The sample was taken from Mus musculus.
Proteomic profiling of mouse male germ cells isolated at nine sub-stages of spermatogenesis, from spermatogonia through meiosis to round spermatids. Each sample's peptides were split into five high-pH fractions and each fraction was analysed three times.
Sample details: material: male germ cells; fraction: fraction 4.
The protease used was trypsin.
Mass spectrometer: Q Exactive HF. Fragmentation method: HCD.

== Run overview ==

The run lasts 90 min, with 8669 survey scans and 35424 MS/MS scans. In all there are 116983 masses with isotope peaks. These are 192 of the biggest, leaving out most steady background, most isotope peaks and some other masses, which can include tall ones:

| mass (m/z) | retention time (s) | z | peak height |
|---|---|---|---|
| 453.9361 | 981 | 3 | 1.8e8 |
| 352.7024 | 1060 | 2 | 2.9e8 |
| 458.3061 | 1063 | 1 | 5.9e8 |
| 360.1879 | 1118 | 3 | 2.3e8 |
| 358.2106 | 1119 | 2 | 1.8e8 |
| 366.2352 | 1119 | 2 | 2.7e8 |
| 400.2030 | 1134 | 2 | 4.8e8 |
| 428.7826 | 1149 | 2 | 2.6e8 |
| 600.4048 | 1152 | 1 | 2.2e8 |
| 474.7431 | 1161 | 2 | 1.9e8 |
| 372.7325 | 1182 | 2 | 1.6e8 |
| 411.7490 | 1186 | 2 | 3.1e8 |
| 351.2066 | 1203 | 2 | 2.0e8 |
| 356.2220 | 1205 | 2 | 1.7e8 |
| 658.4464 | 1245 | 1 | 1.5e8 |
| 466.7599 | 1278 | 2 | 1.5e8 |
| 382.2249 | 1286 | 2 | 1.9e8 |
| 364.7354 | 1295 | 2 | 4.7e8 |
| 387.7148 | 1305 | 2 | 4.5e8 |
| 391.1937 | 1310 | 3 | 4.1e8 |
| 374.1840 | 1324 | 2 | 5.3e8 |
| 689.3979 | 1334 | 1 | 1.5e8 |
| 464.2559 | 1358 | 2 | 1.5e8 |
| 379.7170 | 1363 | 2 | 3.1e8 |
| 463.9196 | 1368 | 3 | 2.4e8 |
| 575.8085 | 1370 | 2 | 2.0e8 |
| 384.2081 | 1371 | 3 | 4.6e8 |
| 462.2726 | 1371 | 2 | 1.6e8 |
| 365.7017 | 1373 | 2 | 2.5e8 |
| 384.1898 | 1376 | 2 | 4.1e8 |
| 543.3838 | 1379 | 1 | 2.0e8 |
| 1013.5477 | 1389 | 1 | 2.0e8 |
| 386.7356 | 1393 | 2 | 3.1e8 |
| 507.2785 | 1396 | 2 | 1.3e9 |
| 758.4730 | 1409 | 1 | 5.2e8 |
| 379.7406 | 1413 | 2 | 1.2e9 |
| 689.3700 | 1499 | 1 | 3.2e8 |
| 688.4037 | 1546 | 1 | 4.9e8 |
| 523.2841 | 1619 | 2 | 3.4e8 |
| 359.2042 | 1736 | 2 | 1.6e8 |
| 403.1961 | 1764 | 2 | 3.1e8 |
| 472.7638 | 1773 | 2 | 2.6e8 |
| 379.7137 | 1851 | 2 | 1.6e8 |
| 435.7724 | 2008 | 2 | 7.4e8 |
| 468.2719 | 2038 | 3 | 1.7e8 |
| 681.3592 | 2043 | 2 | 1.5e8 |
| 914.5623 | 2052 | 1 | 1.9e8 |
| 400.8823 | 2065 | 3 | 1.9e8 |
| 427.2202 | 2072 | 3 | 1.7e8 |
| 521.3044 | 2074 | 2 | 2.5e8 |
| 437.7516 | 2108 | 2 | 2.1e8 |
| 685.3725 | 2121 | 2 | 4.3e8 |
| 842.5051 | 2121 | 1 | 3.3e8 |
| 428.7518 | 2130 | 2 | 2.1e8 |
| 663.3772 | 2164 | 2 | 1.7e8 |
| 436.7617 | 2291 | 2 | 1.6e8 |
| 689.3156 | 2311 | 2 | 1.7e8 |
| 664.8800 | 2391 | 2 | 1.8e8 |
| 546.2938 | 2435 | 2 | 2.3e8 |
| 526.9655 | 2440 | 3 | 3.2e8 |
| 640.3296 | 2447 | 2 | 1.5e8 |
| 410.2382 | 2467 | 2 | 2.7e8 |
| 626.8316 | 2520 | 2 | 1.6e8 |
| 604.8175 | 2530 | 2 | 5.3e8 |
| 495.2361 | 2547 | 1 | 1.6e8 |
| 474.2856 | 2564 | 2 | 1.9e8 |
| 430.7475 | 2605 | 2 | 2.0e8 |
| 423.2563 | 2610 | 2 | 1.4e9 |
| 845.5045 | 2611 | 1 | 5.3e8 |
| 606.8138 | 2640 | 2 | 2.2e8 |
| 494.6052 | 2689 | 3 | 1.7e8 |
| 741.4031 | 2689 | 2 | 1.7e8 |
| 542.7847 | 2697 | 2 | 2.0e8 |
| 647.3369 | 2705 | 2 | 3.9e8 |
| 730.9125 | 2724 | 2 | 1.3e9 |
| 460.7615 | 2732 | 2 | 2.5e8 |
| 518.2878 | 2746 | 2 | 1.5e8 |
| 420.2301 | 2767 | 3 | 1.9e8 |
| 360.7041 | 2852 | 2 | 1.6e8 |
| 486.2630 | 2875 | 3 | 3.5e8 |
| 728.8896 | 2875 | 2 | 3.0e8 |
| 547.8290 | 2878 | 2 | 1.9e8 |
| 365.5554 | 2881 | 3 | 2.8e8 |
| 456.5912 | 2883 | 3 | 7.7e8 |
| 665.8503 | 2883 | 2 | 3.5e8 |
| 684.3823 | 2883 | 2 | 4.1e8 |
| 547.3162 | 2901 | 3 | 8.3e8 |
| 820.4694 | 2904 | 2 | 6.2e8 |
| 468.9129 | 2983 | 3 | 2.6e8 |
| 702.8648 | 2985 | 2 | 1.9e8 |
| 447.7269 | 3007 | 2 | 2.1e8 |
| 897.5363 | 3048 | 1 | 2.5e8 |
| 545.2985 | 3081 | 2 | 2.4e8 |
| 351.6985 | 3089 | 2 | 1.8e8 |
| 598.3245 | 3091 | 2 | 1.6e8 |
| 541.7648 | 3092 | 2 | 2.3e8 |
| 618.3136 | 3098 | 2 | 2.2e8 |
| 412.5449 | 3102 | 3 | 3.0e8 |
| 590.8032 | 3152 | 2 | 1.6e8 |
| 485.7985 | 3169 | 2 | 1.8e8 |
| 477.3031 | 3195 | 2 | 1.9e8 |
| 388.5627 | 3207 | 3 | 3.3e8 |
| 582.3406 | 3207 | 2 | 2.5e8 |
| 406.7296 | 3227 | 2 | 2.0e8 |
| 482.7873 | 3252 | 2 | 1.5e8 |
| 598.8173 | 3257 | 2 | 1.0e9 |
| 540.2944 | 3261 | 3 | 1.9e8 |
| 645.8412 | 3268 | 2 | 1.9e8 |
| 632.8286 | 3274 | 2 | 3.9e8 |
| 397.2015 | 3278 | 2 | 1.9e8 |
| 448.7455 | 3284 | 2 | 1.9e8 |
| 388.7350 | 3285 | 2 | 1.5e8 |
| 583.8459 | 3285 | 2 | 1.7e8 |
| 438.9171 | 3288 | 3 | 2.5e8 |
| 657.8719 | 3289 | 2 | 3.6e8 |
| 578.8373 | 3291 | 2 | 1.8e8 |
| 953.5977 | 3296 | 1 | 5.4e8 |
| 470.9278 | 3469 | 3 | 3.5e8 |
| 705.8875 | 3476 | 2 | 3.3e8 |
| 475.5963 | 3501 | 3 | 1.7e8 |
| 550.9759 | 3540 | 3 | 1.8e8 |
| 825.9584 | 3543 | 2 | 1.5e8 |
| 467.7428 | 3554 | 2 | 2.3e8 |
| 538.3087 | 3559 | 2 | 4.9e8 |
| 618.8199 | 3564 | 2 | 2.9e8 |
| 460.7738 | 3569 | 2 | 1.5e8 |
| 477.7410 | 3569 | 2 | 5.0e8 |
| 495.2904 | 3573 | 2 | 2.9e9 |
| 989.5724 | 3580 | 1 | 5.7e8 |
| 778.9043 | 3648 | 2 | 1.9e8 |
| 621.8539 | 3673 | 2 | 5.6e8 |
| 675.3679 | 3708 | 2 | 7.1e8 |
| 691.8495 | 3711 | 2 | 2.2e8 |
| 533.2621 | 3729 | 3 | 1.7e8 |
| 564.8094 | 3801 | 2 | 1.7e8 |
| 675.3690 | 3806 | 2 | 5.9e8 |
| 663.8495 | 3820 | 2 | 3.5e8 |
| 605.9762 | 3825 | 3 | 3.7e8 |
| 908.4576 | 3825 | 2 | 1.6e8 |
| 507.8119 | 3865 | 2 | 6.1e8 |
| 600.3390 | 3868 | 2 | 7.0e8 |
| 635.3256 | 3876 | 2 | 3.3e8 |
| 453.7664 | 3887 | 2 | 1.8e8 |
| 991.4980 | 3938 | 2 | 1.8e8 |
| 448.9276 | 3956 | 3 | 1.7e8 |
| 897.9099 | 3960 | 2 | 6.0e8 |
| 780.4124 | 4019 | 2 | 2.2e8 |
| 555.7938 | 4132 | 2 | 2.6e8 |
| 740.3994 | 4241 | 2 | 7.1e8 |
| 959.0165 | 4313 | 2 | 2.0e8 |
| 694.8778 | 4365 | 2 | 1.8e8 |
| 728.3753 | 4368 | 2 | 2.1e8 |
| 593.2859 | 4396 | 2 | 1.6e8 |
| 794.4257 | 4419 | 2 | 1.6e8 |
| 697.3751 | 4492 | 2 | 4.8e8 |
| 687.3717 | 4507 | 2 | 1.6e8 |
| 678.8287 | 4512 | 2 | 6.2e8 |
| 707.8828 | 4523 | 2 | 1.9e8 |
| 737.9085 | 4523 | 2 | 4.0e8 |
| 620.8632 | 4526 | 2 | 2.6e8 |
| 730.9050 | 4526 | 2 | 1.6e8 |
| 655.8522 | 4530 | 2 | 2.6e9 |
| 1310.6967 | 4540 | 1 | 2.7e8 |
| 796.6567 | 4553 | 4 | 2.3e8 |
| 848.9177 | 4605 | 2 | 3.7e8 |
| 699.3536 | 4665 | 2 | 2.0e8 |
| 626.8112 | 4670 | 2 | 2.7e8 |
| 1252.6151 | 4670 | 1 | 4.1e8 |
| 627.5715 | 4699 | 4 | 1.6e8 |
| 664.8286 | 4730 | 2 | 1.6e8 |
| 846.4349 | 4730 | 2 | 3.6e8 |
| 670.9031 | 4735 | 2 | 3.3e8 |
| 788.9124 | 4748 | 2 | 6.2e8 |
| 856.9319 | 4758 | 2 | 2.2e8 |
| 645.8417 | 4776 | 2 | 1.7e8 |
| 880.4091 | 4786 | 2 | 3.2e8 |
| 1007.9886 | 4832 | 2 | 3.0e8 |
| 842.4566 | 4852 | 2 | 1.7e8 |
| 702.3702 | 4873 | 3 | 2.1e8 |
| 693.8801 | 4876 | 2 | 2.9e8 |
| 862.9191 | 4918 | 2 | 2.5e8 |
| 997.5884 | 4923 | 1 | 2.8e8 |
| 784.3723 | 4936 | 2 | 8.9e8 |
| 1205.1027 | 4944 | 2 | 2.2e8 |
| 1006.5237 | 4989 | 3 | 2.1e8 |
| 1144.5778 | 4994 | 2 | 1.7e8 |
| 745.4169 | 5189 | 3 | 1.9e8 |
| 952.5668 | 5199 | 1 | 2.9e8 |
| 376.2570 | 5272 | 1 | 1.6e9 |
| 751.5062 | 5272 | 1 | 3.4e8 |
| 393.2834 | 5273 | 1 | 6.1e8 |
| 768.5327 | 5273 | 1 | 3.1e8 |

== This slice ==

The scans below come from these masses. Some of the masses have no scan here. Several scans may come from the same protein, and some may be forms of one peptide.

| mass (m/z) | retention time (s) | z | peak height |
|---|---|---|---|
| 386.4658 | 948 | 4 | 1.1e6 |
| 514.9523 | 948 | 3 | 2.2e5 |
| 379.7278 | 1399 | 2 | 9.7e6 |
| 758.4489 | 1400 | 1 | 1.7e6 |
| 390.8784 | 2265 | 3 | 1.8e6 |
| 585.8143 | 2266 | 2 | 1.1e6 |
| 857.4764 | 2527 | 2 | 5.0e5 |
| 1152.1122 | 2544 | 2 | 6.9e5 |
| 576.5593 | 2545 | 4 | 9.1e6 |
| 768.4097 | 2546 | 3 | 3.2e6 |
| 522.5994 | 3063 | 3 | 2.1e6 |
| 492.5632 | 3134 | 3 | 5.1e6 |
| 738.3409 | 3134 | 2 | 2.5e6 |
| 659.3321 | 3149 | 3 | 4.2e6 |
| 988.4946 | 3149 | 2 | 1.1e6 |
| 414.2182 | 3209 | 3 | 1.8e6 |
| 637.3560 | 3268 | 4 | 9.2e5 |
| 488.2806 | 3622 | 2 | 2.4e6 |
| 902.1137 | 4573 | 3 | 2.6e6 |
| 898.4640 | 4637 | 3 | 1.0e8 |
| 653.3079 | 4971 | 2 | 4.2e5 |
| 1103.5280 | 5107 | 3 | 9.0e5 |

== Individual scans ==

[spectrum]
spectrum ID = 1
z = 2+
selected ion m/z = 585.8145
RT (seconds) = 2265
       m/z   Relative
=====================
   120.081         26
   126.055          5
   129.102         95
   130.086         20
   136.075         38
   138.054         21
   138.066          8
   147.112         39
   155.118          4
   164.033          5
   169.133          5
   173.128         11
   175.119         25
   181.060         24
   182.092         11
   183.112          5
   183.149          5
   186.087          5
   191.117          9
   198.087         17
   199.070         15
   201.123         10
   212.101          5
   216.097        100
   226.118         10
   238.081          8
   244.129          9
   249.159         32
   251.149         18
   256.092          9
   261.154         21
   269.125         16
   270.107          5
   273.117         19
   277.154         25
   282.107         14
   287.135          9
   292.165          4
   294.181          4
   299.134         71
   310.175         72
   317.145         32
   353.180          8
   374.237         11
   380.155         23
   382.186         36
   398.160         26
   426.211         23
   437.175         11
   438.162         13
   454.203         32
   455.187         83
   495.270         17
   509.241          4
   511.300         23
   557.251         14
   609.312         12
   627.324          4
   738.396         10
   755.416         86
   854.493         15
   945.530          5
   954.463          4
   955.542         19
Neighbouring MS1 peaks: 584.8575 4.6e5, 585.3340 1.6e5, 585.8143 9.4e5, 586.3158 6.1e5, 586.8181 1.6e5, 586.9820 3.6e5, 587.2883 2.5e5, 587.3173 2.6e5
What each peak is:
- y1, 147.11
- y2, 261.15
- y3, 374.24
- y4, 511.30
- y6, 755.42
- y7, 854.49
- y8, 955.54
- b2, 216.10
- b3, 317.15
- y1-H2O, 129.10
- y1-NH3, 130.09
- y2-NH3, 244.13
- y6-NH3, 738.40
- b2-H2O, 198.09
- b2-NH3, 199.07
- b3-H2O, 299.13
- int(PFH), 382.19
- int(PFHL), 495.27
- int(PFHLN), 609.31
- immonium F, 120.08
Rank 1: SQTVPFHLNK (99%)
From: Protein TASOR 2 (Tasor2, Q5DTT3)

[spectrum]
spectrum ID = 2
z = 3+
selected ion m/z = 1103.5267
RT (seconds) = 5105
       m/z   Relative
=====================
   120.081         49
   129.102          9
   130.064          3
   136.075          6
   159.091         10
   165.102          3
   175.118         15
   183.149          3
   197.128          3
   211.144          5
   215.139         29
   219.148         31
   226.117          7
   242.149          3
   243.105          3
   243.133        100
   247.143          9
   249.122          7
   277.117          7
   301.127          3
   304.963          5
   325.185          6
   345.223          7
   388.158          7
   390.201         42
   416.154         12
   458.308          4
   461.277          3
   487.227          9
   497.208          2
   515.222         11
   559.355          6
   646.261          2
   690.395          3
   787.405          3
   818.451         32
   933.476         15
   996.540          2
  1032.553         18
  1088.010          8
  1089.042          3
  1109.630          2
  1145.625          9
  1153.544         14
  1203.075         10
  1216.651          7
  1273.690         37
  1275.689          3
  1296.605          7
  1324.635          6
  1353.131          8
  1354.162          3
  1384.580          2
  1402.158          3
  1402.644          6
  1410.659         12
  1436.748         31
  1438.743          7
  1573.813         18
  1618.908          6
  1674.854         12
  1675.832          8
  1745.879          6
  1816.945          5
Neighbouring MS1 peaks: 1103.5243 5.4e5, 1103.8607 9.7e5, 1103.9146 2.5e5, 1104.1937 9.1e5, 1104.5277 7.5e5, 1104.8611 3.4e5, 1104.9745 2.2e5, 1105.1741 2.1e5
What each peak is:
- y1, 175.12
- y3, 345.22
- y4, 458.31
- y5, 559.36
- y6, 690.40
- y7, 818.45
- y8, 933.48
- y9, 1032.55
- y10, 1145.63
- y11, 1216.65
- y12, 1273.69
- y13, 1436.75
- y14, 1573.81
- y14(2+), 787.41
- y15, 1674.85
- y16, 1745.88
- y17, 1816.95
- y20(2+), 1088.01
- y21(2+), 1153.54
- y22(2+), 1203.08
- y24(2+), 1324.64
- y25(2+), 1353.13
- y26(2+), 1410.66
- b2, 243.13
- b3, 390.20
- y26-NH3(2+), 1402.16
- a2, 215.14
- int(FV-CO), 219.15
- int(GAI), 242.15
- int(FV), 247.14
- int(EF-CO), 249.12
- int(EF), 277.12
- int(HY), 301.13
- int(N[Deamidated]GGW), 416.15
- immonium F, 120.08
- immonium Y, 136.08
- immonium W, 159.09
Rank 1: LEFVN[Deamidated]GGWVMNDEAATHYGAIVDQMTLGLR (80%); alternatively LEFVNGGWVMNDEAATHYGAIVDQMTLGLR with an M+1 precursor (5%)
From: Lysosomal alpha-mannosidase (Man2b1, O09159)

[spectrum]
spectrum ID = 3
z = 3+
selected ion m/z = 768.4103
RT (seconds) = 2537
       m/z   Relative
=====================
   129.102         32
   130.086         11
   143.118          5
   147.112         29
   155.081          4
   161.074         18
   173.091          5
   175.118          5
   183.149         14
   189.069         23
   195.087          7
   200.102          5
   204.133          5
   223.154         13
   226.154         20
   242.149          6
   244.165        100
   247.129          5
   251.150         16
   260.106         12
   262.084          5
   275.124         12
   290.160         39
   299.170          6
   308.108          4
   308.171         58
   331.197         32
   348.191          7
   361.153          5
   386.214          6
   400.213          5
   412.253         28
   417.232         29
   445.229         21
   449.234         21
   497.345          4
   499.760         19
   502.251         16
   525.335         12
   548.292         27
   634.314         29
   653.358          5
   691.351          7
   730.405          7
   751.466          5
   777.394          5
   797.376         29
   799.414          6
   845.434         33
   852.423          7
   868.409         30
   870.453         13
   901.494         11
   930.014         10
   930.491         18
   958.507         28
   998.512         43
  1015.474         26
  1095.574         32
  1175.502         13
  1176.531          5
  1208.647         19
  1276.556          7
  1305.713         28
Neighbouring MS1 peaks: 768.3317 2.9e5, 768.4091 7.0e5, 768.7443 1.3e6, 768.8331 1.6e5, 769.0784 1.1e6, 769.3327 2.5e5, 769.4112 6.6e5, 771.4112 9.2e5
What each peak is:
- y1, 147.11
- y2, 244.17
- y3, 331.20
- y7, 730.41
- y8, 845.43
- y9, 958.51
- y12, 1305.71
- y12(2+), 653.36
- y17(2+), 901.49
- b3, 308.17
- b4, 445.23
- b5, 502.25
- b8, 799.41
- b8(2+), 400.21
- b9, 870.45
- b10, 998.51
- b10(2+), 499.76
- b11, 1095.57
- b11(2+), 548.29
- b12, 1208.65
- y1-H2O, 129.10
- y1-NH3, 130.09
- y2-H2O, 226.15
- b3-H2O, 290.16
- a2, 143.12
- a4, 417.23
- int(GP), 155.08
- int(HG), 195.09
- int(AQ), 200.10
- int(IH-CO), 223.15
- int(QL), 242.15
- int(HH-CO), 247.13
- int(IH), 251.15
- int(HH), 275.12
- int(VAQ), 299.17
Rank 1: GIHHGPTVAQPIHLDSAQLSPK (99%)
From: Kinetochore protein Spc24 (Spc24, Q9D083)

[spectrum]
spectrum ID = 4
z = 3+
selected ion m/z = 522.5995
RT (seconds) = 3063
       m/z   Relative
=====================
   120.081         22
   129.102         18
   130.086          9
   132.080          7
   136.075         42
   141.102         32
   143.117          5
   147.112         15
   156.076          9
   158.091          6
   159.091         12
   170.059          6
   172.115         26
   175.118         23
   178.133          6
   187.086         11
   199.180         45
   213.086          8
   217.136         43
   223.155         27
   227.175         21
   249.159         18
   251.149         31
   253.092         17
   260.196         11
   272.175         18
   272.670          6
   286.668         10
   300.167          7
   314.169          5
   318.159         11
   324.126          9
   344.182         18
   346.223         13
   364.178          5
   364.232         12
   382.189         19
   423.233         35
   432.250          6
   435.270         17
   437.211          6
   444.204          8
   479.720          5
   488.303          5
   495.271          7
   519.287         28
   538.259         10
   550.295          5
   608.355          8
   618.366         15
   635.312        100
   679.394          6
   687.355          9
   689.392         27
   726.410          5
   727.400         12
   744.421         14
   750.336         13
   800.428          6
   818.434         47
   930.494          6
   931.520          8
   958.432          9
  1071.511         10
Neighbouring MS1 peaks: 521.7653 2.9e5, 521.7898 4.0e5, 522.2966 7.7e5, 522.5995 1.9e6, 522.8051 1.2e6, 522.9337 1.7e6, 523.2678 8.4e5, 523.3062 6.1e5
What each peak is: no ion series assigned
Rank 1: no peptide assigned

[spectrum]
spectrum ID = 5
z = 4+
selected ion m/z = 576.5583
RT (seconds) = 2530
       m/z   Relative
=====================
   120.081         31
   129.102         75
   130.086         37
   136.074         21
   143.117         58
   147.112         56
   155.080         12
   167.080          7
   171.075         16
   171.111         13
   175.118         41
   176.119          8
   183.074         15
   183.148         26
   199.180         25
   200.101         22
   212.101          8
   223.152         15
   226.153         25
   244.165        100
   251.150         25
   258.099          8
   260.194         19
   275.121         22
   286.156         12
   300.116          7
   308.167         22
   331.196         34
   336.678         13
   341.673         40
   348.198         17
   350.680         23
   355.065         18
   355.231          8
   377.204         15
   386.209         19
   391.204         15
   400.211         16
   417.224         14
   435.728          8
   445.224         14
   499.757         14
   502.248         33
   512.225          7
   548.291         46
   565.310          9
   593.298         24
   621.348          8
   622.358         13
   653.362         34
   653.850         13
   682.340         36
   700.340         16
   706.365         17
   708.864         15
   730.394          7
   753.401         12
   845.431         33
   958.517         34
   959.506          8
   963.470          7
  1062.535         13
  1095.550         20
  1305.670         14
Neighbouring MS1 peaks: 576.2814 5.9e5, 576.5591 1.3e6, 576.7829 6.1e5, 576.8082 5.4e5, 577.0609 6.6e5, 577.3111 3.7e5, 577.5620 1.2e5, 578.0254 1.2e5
The same neutral mass as scan 3, in a different charge state and at about the same time. Recurring here: that scan's b11(2+), y1, y2, y3, y7, y8, y9 and y12(2+).
What each peak is:
- y1, 147.11
- y2, 244.17
- y3, 331.20
- y7, 730.39
- y8, 845.43
- y9, 958.52
- y12(2+), 653.36
- b2, 171.11
- b3, 308.17
- b4, 445.22
- b5, 502.25
- b7, 700.34
- b7(2+), 350.68
- b8(2+), 400.21
- b9(2+), 435.73
- b10(2+), 499.76
- b11, 1095.55
- b11(2+), 548.29
- y1-H2O, 129.10
- y1-NH3, 130.09
- y2-H2O, 226.15
- y13-NH3(2+), 708.86
- b7-H2O, 682.34
- b7-H2O(2+), 341.67
- b8-H2O(2+), 391.20
- a2, 143.12
- int(GP), 155.08
- int(AQ), 200.10
- int(IH-CO), 223.15
- int(IH), 251.15
- int(HH), 275.12
- int(PIH), 348.20
Rank 1: GIHHGPTVAQPIHLDSAQLSPK (99%)
From: Kinetochore protein Spc24 (Spc24, Q9D083)

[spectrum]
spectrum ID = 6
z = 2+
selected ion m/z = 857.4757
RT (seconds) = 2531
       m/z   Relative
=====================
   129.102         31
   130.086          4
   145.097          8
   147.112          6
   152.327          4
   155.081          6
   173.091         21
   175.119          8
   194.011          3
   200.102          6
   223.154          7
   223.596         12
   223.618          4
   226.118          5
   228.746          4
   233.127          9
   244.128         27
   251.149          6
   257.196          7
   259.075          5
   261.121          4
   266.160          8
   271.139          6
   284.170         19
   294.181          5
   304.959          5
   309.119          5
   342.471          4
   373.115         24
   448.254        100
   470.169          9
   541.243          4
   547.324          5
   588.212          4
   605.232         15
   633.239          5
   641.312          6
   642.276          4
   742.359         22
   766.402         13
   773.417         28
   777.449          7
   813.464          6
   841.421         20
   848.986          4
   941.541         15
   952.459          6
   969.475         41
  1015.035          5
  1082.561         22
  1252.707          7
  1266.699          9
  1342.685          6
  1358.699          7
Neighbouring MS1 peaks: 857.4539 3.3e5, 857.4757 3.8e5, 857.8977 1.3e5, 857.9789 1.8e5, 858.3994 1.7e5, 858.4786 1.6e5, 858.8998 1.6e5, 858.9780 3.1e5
What each peak is:
- y1, 147.11
- y2, 294.18
- y4, 448.25
- y5, 547.32
- y7, 773.42
- y12, 1358.70
- b2, 257.20
- b8, 941.54
- b11, 1266.70
- y1-H2O, 129.10
- y1-NH3, 130.09
Rank 1: KKVETNLQPEVPGFK (99%)
From: Nucleolar protein 11 (Nol11, Q8BJW5)

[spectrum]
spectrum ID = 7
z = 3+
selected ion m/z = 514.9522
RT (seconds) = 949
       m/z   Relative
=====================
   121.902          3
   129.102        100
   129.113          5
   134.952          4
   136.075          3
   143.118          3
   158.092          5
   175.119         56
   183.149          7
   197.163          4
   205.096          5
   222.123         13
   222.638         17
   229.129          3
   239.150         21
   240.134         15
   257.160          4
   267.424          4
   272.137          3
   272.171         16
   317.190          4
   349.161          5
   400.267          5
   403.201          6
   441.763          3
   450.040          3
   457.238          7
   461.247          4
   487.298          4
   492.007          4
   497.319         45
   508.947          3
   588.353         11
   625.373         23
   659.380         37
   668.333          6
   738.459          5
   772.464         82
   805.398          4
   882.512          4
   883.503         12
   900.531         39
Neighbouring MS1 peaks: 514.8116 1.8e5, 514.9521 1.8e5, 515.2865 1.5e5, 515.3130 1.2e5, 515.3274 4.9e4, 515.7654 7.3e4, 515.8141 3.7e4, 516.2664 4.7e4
What each peak is:
- y1, 175.12
- y3, 400.27
- y4, 497.32
- y5, 625.37
- y6, 738.46
- b4, 457.24
- b6, 668.33
- b7, 805.40
- b7(2+), 403.20
- y1-NH3, 158.09
- precursor-H2O(3+), 508.95
- int(PNH), 349.16
- immonium R, 129.11
Rank 1: KVNDPNHIQPPKR (99%)
From: Nucleolar protein 8 (Nol8, Q3UHX0)

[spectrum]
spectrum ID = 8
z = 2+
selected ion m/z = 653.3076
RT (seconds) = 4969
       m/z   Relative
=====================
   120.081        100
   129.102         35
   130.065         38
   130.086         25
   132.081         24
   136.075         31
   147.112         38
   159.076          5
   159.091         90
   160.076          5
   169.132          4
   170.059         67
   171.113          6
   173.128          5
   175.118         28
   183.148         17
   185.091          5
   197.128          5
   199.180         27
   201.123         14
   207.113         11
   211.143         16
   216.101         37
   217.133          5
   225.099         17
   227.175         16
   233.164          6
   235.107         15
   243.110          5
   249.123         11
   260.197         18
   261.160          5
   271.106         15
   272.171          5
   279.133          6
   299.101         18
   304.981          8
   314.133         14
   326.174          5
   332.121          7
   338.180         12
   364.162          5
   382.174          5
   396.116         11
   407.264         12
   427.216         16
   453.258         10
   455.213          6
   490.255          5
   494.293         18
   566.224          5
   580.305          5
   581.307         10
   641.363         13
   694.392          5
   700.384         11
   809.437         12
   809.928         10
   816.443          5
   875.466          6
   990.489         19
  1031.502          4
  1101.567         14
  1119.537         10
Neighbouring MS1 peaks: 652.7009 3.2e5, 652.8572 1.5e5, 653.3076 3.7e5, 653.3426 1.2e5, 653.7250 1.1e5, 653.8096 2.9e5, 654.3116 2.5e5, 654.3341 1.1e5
What each peak is:
- y1, 147.11
- y2, 260.20
- y3, 407.26
- y4, 494.29
- y5, 641.36
- y7, 875.47
- y8, 990.49
- y9, 1119.54
- y1-H2O, 129.10
- y1-NH3, 130.09
- int(SFF-H2O), 364.16
- int(SFF), 382.17
- immonium F, 120.08
- immonium W, 159.09
Rank 1: WEDSFFSFIK (99%)
From: Ankyrin repeat domain-containing protein 31 (Ankrd31, A0A140LI88)

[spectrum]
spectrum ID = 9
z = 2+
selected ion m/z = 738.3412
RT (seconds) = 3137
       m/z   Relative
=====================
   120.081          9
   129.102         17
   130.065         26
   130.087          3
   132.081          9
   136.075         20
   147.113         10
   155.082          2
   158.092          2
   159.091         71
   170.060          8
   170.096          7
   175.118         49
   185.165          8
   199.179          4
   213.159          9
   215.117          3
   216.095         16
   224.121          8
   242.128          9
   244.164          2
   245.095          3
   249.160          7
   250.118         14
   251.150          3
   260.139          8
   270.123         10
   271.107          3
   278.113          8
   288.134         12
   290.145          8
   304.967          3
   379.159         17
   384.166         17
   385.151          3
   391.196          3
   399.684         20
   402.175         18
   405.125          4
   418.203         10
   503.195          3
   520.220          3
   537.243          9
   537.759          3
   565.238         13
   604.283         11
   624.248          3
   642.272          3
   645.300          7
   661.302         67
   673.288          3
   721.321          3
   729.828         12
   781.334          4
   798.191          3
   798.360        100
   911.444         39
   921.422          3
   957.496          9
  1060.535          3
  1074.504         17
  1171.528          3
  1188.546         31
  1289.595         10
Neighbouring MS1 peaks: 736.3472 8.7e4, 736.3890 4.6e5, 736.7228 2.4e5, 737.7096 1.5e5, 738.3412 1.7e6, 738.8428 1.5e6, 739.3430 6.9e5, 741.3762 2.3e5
What each peak is:
- y1, 175.12
- y2, 290.15
- y3, 418.20
- y4, 604.28
- y5, 661.30
- y6, 798.36
- y6(2+), 399.68
- y7, 911.44
- y8, 1074.50
- y8(2+), 537.76
- y9, 1188.55
- y10, 1289.60
- y10(2+), 645.30
- b2, 288.13
- b3, 402.18
- b4, 565.24
- y1-NH3, 158.09
- y6-NH3, 781.33
- y9-NH3, 1171.53
- b2-H2O, 270.12
- b3-H2O, 384.17
- b3-NH3, 385.15
- a2, 260.14
- a4, 537.24
- precursor-NH3(2+), 729.83
- int(TN), 216.10
- int(NY-CO), 250.12
- int(IH), 251.15
- int(NY), 278.11
- int(TNY), 379.16
- int(NYI), 391.20
- immonium Y, 136.08
- immonium W, 159.09
Rank 1: WTNYIHGWQDR (99%)
From: Ceramide transfer protein (Cert1, Q9EQG9)

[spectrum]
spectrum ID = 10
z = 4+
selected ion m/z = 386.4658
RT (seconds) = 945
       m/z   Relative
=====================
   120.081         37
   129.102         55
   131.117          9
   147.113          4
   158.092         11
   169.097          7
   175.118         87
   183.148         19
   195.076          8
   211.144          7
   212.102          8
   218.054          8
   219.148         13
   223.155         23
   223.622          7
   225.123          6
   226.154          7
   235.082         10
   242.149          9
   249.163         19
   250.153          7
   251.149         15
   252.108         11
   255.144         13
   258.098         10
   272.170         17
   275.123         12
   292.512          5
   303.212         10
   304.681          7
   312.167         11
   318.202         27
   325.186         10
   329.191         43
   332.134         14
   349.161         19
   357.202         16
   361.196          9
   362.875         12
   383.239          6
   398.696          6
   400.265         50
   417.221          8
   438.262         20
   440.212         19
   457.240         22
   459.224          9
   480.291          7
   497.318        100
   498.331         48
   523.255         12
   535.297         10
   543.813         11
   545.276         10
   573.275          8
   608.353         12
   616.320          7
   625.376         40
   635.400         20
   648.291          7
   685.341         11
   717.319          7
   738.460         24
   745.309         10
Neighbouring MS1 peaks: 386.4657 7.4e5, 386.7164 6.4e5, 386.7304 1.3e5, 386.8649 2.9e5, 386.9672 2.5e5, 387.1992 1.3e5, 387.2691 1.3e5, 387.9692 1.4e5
Same neutral mass as scan 7, at another charge and at about the same time. Shared peaks include scan 7's b4, y1, y3, y4, y5 and y6.
What each peak is:
- y1, 175.12
- y2, 303.21
- y3, 400.27
- y4, 497.32
- y4(2+), 249.16
- y5, 625.38
- y6, 738.46
- y7(2+), 438.26
- y7(3+), 292.51
- y9(2+), 543.81
- y9(3+), 362.88
- b4, 457.24
- y1-NH3, 158.09
- y3-NH3, 383.24
- y4-NH3, 480.29
- y5-NH3, 608.35
- y5-NH3(2+), 304.68
- y9-NH3(2+), 535.30
- b2-NH3, 211.14
- b3-NH3, 325.19
- b4-NH3, 440.21
- int(PN), 212.10
- int(HI-CO), 223.16
- int(PK), 226.15
- int(IQ), 242.15
- int(HI), 251.15
- int(NH), 252.11
- int(PNH), 349.16
Rank 1: KVNDPNHIQPPKR (99%)
From: Nucleolar protein 8 (Nol8, Q3UHX0)

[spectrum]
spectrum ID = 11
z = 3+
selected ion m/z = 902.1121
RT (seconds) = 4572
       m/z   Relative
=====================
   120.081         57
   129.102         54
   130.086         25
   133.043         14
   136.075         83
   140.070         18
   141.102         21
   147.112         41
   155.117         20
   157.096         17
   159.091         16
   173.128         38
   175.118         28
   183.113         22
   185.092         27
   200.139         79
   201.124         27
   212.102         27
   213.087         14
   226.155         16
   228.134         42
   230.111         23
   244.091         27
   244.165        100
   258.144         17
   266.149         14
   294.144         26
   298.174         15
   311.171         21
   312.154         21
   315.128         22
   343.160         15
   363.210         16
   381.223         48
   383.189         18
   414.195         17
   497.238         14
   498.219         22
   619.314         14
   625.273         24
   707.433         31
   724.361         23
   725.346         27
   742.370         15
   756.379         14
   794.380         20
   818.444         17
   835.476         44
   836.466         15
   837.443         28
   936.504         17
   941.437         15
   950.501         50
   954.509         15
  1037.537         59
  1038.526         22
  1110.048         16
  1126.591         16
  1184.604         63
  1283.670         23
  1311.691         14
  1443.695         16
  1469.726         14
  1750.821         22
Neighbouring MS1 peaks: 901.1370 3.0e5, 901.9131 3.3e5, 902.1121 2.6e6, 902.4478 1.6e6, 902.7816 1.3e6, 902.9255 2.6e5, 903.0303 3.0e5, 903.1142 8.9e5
What each peak is:
- y1, 147.11
- y2, 244.17
- y3, 381.22
- y8, 835.48
- y9, 950.50
- y10, 1037.54
- y11, 1184.60
- y12, 1283.67
- y13, 1443.70
- y16, 1750.82
- b2, 230.11
- b7, 742.37
- y1-H2O, 129.10
- y1-NH3, 130.09
- y2-H2O, 226.16
- y3-H2O, 363.21
- y8-NH3, 818.44
- b2-H2O, 212.10
- b2-NH3, 213.09
- b3-H2O, 311.17
- b3-NH3, 312.15
- b4-NH3, 383.19
- b5-H2O, 497.24
- b5-NH3, 498.22
- b7-H2O, 724.36
- b7-NH3, 725.35
- b8-H2O, 837.44
- b9-H2O, 936.50
- int(VG), 157.10
- int(TV-CO), 173.13
- int(TV-H2O), 183.11
- int(QV-CO), 200.14
- int(TV), 201.12
- int(QV), 228.13
- int(DQ), 244.09
- int(ADQ), 315.13
- int(DQV), 343.16
- int(VADQ), 414.20
- immonium F, 120.08
- immonium C(cam), 133.04
- immonium Y, 136.08
Rank 1: QTVADQVLVGSYC[Carbamidomethyl]VFSN[Deamidated]QGGLVHPK (98%)
From: Eukaryotic translation initiation factor 6 (Eif6, O55135)

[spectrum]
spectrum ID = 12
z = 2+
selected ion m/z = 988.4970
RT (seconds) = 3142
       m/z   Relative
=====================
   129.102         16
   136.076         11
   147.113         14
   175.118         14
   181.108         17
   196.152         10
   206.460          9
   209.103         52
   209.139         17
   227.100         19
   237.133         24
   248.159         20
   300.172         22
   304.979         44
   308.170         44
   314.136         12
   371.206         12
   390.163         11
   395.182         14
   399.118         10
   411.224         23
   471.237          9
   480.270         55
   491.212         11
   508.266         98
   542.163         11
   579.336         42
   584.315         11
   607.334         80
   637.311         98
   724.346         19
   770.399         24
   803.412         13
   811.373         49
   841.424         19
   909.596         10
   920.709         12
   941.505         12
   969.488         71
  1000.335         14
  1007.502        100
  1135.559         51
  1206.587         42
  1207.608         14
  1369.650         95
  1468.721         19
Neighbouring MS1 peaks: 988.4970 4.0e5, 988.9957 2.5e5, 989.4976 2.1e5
What each peak is:
- y1, 147.11
- y2, 248.16
- y3, 411.22
- y5, 637.31
- y6, 724.35
- y7, 811.37
- y9, 1007.50
- y11, 1135.56
- y12, 1206.59
- y13, 1369.65
- y14, 1468.72
- y15(2+), 803.41
- b2, 300.17
- b3, 371.21
- b4, 508.27
- b5, 607.33
- b6, 770.40
- b7, 841.42
- b9, 969.49
- y1-H2O, 129.10
- a4, 480.27
- a5, 579.34
- int(AH-CO), 181.11
- int(AH), 209.10
- int(HV-CO), 209.14
- int(PE), 227.10
- int(HV), 237.13
- int(AHV), 308.17
- int(PEY), 390.16
- int(WAH), 395.18
- int(AHVY), 471.24
- int(PEYT), 491.21
- immonium Y, 136.08
Rank 1: LWAHVYAGAPVSSPEYTK (99%)
From: Ubiquitin-conjugating enzyme E2 K (Ube2k, P61087)

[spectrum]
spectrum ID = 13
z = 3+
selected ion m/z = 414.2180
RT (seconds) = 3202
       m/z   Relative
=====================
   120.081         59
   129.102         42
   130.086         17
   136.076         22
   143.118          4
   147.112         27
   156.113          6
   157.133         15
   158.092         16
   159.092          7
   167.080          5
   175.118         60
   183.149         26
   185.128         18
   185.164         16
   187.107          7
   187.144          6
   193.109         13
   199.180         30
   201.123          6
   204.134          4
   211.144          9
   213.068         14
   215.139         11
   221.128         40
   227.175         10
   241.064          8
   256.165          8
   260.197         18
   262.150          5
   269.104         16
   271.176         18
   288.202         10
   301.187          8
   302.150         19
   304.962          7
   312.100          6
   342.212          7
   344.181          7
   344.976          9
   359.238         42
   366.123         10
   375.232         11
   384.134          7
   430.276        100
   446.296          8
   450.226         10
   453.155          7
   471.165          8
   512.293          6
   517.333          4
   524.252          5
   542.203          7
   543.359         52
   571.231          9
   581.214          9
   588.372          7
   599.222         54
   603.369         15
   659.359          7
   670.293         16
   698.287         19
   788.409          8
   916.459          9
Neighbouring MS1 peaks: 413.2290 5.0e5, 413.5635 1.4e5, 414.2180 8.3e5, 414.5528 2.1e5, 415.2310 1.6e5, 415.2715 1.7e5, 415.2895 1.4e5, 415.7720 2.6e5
What each peak is:
- y1, 175.12
- y2, 288.20
- y3, 359.24
- y4, 430.28
- y5, 543.36
- b2, 269.10
- b3, 384.13
- b4, 471.17
- b5, 542.20
- b6, 599.22
- b7, 698.29
- y1-NH3, 158.09
- y2-NH3, 271.18
- y3-NH3, 342.21
- b3-H2O, 366.12
- b4-H2O, 453.16
- b6-H2O, 581.21
- a6, 571.23
- a7, 670.29
- int(LA-CO), 157.13
- int(LA), 185.13
- int(LAA), 256.17
Rank 1: HMN[Deamidated]SAGVLAALR (99%)
From: 3'(2'),5'-bisphosphate nucleotidase 1 (Bpnt1, Q9Z0S1)

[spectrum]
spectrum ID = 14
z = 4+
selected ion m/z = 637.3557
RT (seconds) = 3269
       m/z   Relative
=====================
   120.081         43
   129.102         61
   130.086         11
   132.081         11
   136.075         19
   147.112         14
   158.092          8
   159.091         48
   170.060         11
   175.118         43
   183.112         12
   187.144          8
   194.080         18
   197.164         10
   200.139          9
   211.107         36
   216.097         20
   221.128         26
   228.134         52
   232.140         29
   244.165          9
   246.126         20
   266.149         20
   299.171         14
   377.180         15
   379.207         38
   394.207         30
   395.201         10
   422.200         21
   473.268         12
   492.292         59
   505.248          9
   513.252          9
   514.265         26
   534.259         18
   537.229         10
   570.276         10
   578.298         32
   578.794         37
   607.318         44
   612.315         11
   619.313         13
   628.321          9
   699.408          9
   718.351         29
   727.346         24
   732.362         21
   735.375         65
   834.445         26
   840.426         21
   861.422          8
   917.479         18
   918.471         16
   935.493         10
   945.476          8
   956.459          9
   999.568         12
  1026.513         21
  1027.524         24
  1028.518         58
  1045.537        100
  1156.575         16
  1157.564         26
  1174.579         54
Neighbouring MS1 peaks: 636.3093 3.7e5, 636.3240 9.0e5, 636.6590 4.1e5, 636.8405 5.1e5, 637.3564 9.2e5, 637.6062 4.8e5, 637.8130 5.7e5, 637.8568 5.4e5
What each peak is:
- y1, 175.12
- y8, 956.46
- y10(3+), 395.20
- y1-NH3, 158.09
- y9-NH3(2+), 534.26
Rank 1: KIANLLKPDKEIVQDGDHMIIR (60%); alternatively anything else (40%)
From: Retinol-binding protein 1 (Rbp1, Q00915), if the peptide is right

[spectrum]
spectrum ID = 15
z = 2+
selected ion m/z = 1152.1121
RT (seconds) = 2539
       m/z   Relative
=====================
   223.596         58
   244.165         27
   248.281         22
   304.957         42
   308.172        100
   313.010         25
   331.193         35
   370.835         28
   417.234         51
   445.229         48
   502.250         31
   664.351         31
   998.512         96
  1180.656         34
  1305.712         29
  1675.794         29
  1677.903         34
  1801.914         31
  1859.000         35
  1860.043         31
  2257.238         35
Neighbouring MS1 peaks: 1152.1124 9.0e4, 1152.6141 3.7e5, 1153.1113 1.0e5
The same neutral mass as scan 3, at another charge and at about the same time. Recurring here: that scan's b3, b4, b5, b10, y2, y3 and y12.
What each peak is:
- y2, 244.17
- y3, 331.19
- y12, 1305.71
- y18, 1859.00
- b3, 308.17
- b4, 445.23
- b5, 502.25
- b10, 998.51
- b13-H2O(2+), 664.35
- a4, 417.23
Rank 1: GIHHGPTVAQPIHLDSAQLSPK (90%)
From: Kinetochore protein Spc24 (Spc24, Q9D083)

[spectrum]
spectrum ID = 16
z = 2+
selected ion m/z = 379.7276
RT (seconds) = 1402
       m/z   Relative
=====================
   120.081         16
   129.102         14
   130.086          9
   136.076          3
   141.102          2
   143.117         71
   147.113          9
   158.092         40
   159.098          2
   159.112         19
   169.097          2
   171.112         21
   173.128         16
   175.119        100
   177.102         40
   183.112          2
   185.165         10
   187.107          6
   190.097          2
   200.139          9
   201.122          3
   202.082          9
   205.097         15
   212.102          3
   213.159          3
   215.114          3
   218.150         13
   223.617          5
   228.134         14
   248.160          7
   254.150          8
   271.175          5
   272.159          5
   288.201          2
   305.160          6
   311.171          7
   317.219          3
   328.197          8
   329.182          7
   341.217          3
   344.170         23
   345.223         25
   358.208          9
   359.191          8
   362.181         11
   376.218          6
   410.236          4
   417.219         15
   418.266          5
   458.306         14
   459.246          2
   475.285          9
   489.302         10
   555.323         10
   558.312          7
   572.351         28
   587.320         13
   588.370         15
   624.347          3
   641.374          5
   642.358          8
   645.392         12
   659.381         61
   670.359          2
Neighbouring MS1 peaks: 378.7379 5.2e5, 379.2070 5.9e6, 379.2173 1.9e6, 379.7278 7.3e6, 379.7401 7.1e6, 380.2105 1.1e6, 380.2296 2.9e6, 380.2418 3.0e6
What each peak is:
- y1, 175.12
- y2, 288.20
- y3, 345.22
- y4, 458.31
- y5, 572.35
- y6, 659.38
- b2, 187.11
- y1-NH3, 158.09
- y2-NH3, 271.18
- y3-NH3, 328.20
- y5-NH3, 555.32
- y6-H2O, 641.37
- y6-NH3, 642.36
- b2-H2O, 169.10
- a2, 159.11
- int(NI-CO), 200.14
- int(SN), 202.08
- int(NI), 228.13
Rank 1: VSNIGLR (99%)
From: Nucleolar protein 8 (Nol8, Q3UHX0)
Likely interfering peptide: LGVATVAK, 2+, precursor 379.74. Ions: y1 147.11, b2 171.11, y2 218.15, y3 317.22, b4 341.22, y4 418.27, y5 489.30, y6 588.37, y7 645.39

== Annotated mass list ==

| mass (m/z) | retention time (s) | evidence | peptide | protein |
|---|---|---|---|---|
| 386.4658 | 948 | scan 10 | KVNDPNHIQPPKR | Nol8 |
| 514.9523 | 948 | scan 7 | KVNDPNHIQPPKR | Nol8 |
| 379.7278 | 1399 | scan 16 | VSNIGLR | Nol8 |
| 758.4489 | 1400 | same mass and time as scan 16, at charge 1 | VSNIGLR | Nol8 |
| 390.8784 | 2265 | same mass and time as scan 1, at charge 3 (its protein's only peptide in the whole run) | SQTVPFHLNK | Tasor2 (rests on one peptide) |
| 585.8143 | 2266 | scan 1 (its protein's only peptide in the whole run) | SQTVPFHLNK | Tasor2 (rests on one peptide) |
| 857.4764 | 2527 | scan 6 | KKVETNLQPEVPGFK | Nol11 |
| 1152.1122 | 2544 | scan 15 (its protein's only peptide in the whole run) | GIHHGPTVAQPIHLDSAQLSPK | Spc24 (rests on one peptide) |
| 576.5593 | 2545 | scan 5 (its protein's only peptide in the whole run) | GIHHGPTVAQPIHLDSAQLSPK | Spc24 (rests on one peptide) |
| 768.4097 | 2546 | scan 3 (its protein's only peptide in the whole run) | GIHHGPTVAQPIHLDSAQLSPK | Spc24 (rests on one peptide) |
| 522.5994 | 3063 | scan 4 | no label | - |
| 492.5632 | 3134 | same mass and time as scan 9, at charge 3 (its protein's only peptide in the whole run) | WTNYIHGWQDR | Cert1 (rests on one peptide) |
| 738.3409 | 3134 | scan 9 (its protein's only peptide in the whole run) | WTNYIHGWQDR | Cert1 (rests on one peptide) |
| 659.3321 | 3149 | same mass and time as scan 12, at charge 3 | LWAHVYAGAPVSSPEYTK | Ube2k |
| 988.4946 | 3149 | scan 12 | LWAHVYAGAPVSSPEYTK | Ube2k |
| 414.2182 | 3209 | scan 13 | HMN[Deamidated]SAGVLAALR | Bpnt1 |
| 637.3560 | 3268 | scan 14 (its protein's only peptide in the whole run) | KIANLLKPDKEIVQDGDHMIIR (uncertain) | Rbp1, if the peptide is right (rests on one peptide) |
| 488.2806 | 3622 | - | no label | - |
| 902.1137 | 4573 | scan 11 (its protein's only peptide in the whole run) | QTVADQVLVGSYC[Carbamidomethyl]VFSN[Deamidated]QGGLVHPK | Eif6 (rests on one peptide) |
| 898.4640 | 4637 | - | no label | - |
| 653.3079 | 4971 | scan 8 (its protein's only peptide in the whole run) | WEDSFFSFIK | Ankrd31 (rests on one peptide) |
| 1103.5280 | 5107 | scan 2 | LEFVN[Deamidated]GGWVMNDEAATHYGAIVDQMTLGLR (uncertain) | Man2b1 |

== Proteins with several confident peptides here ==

- Scans 7, 10 and 16: 2 peptides of Nucleolar protein 8 (Nol8, Q3UHX0). These scans cover residues 234-240 and 614-626 of its 1147 residues.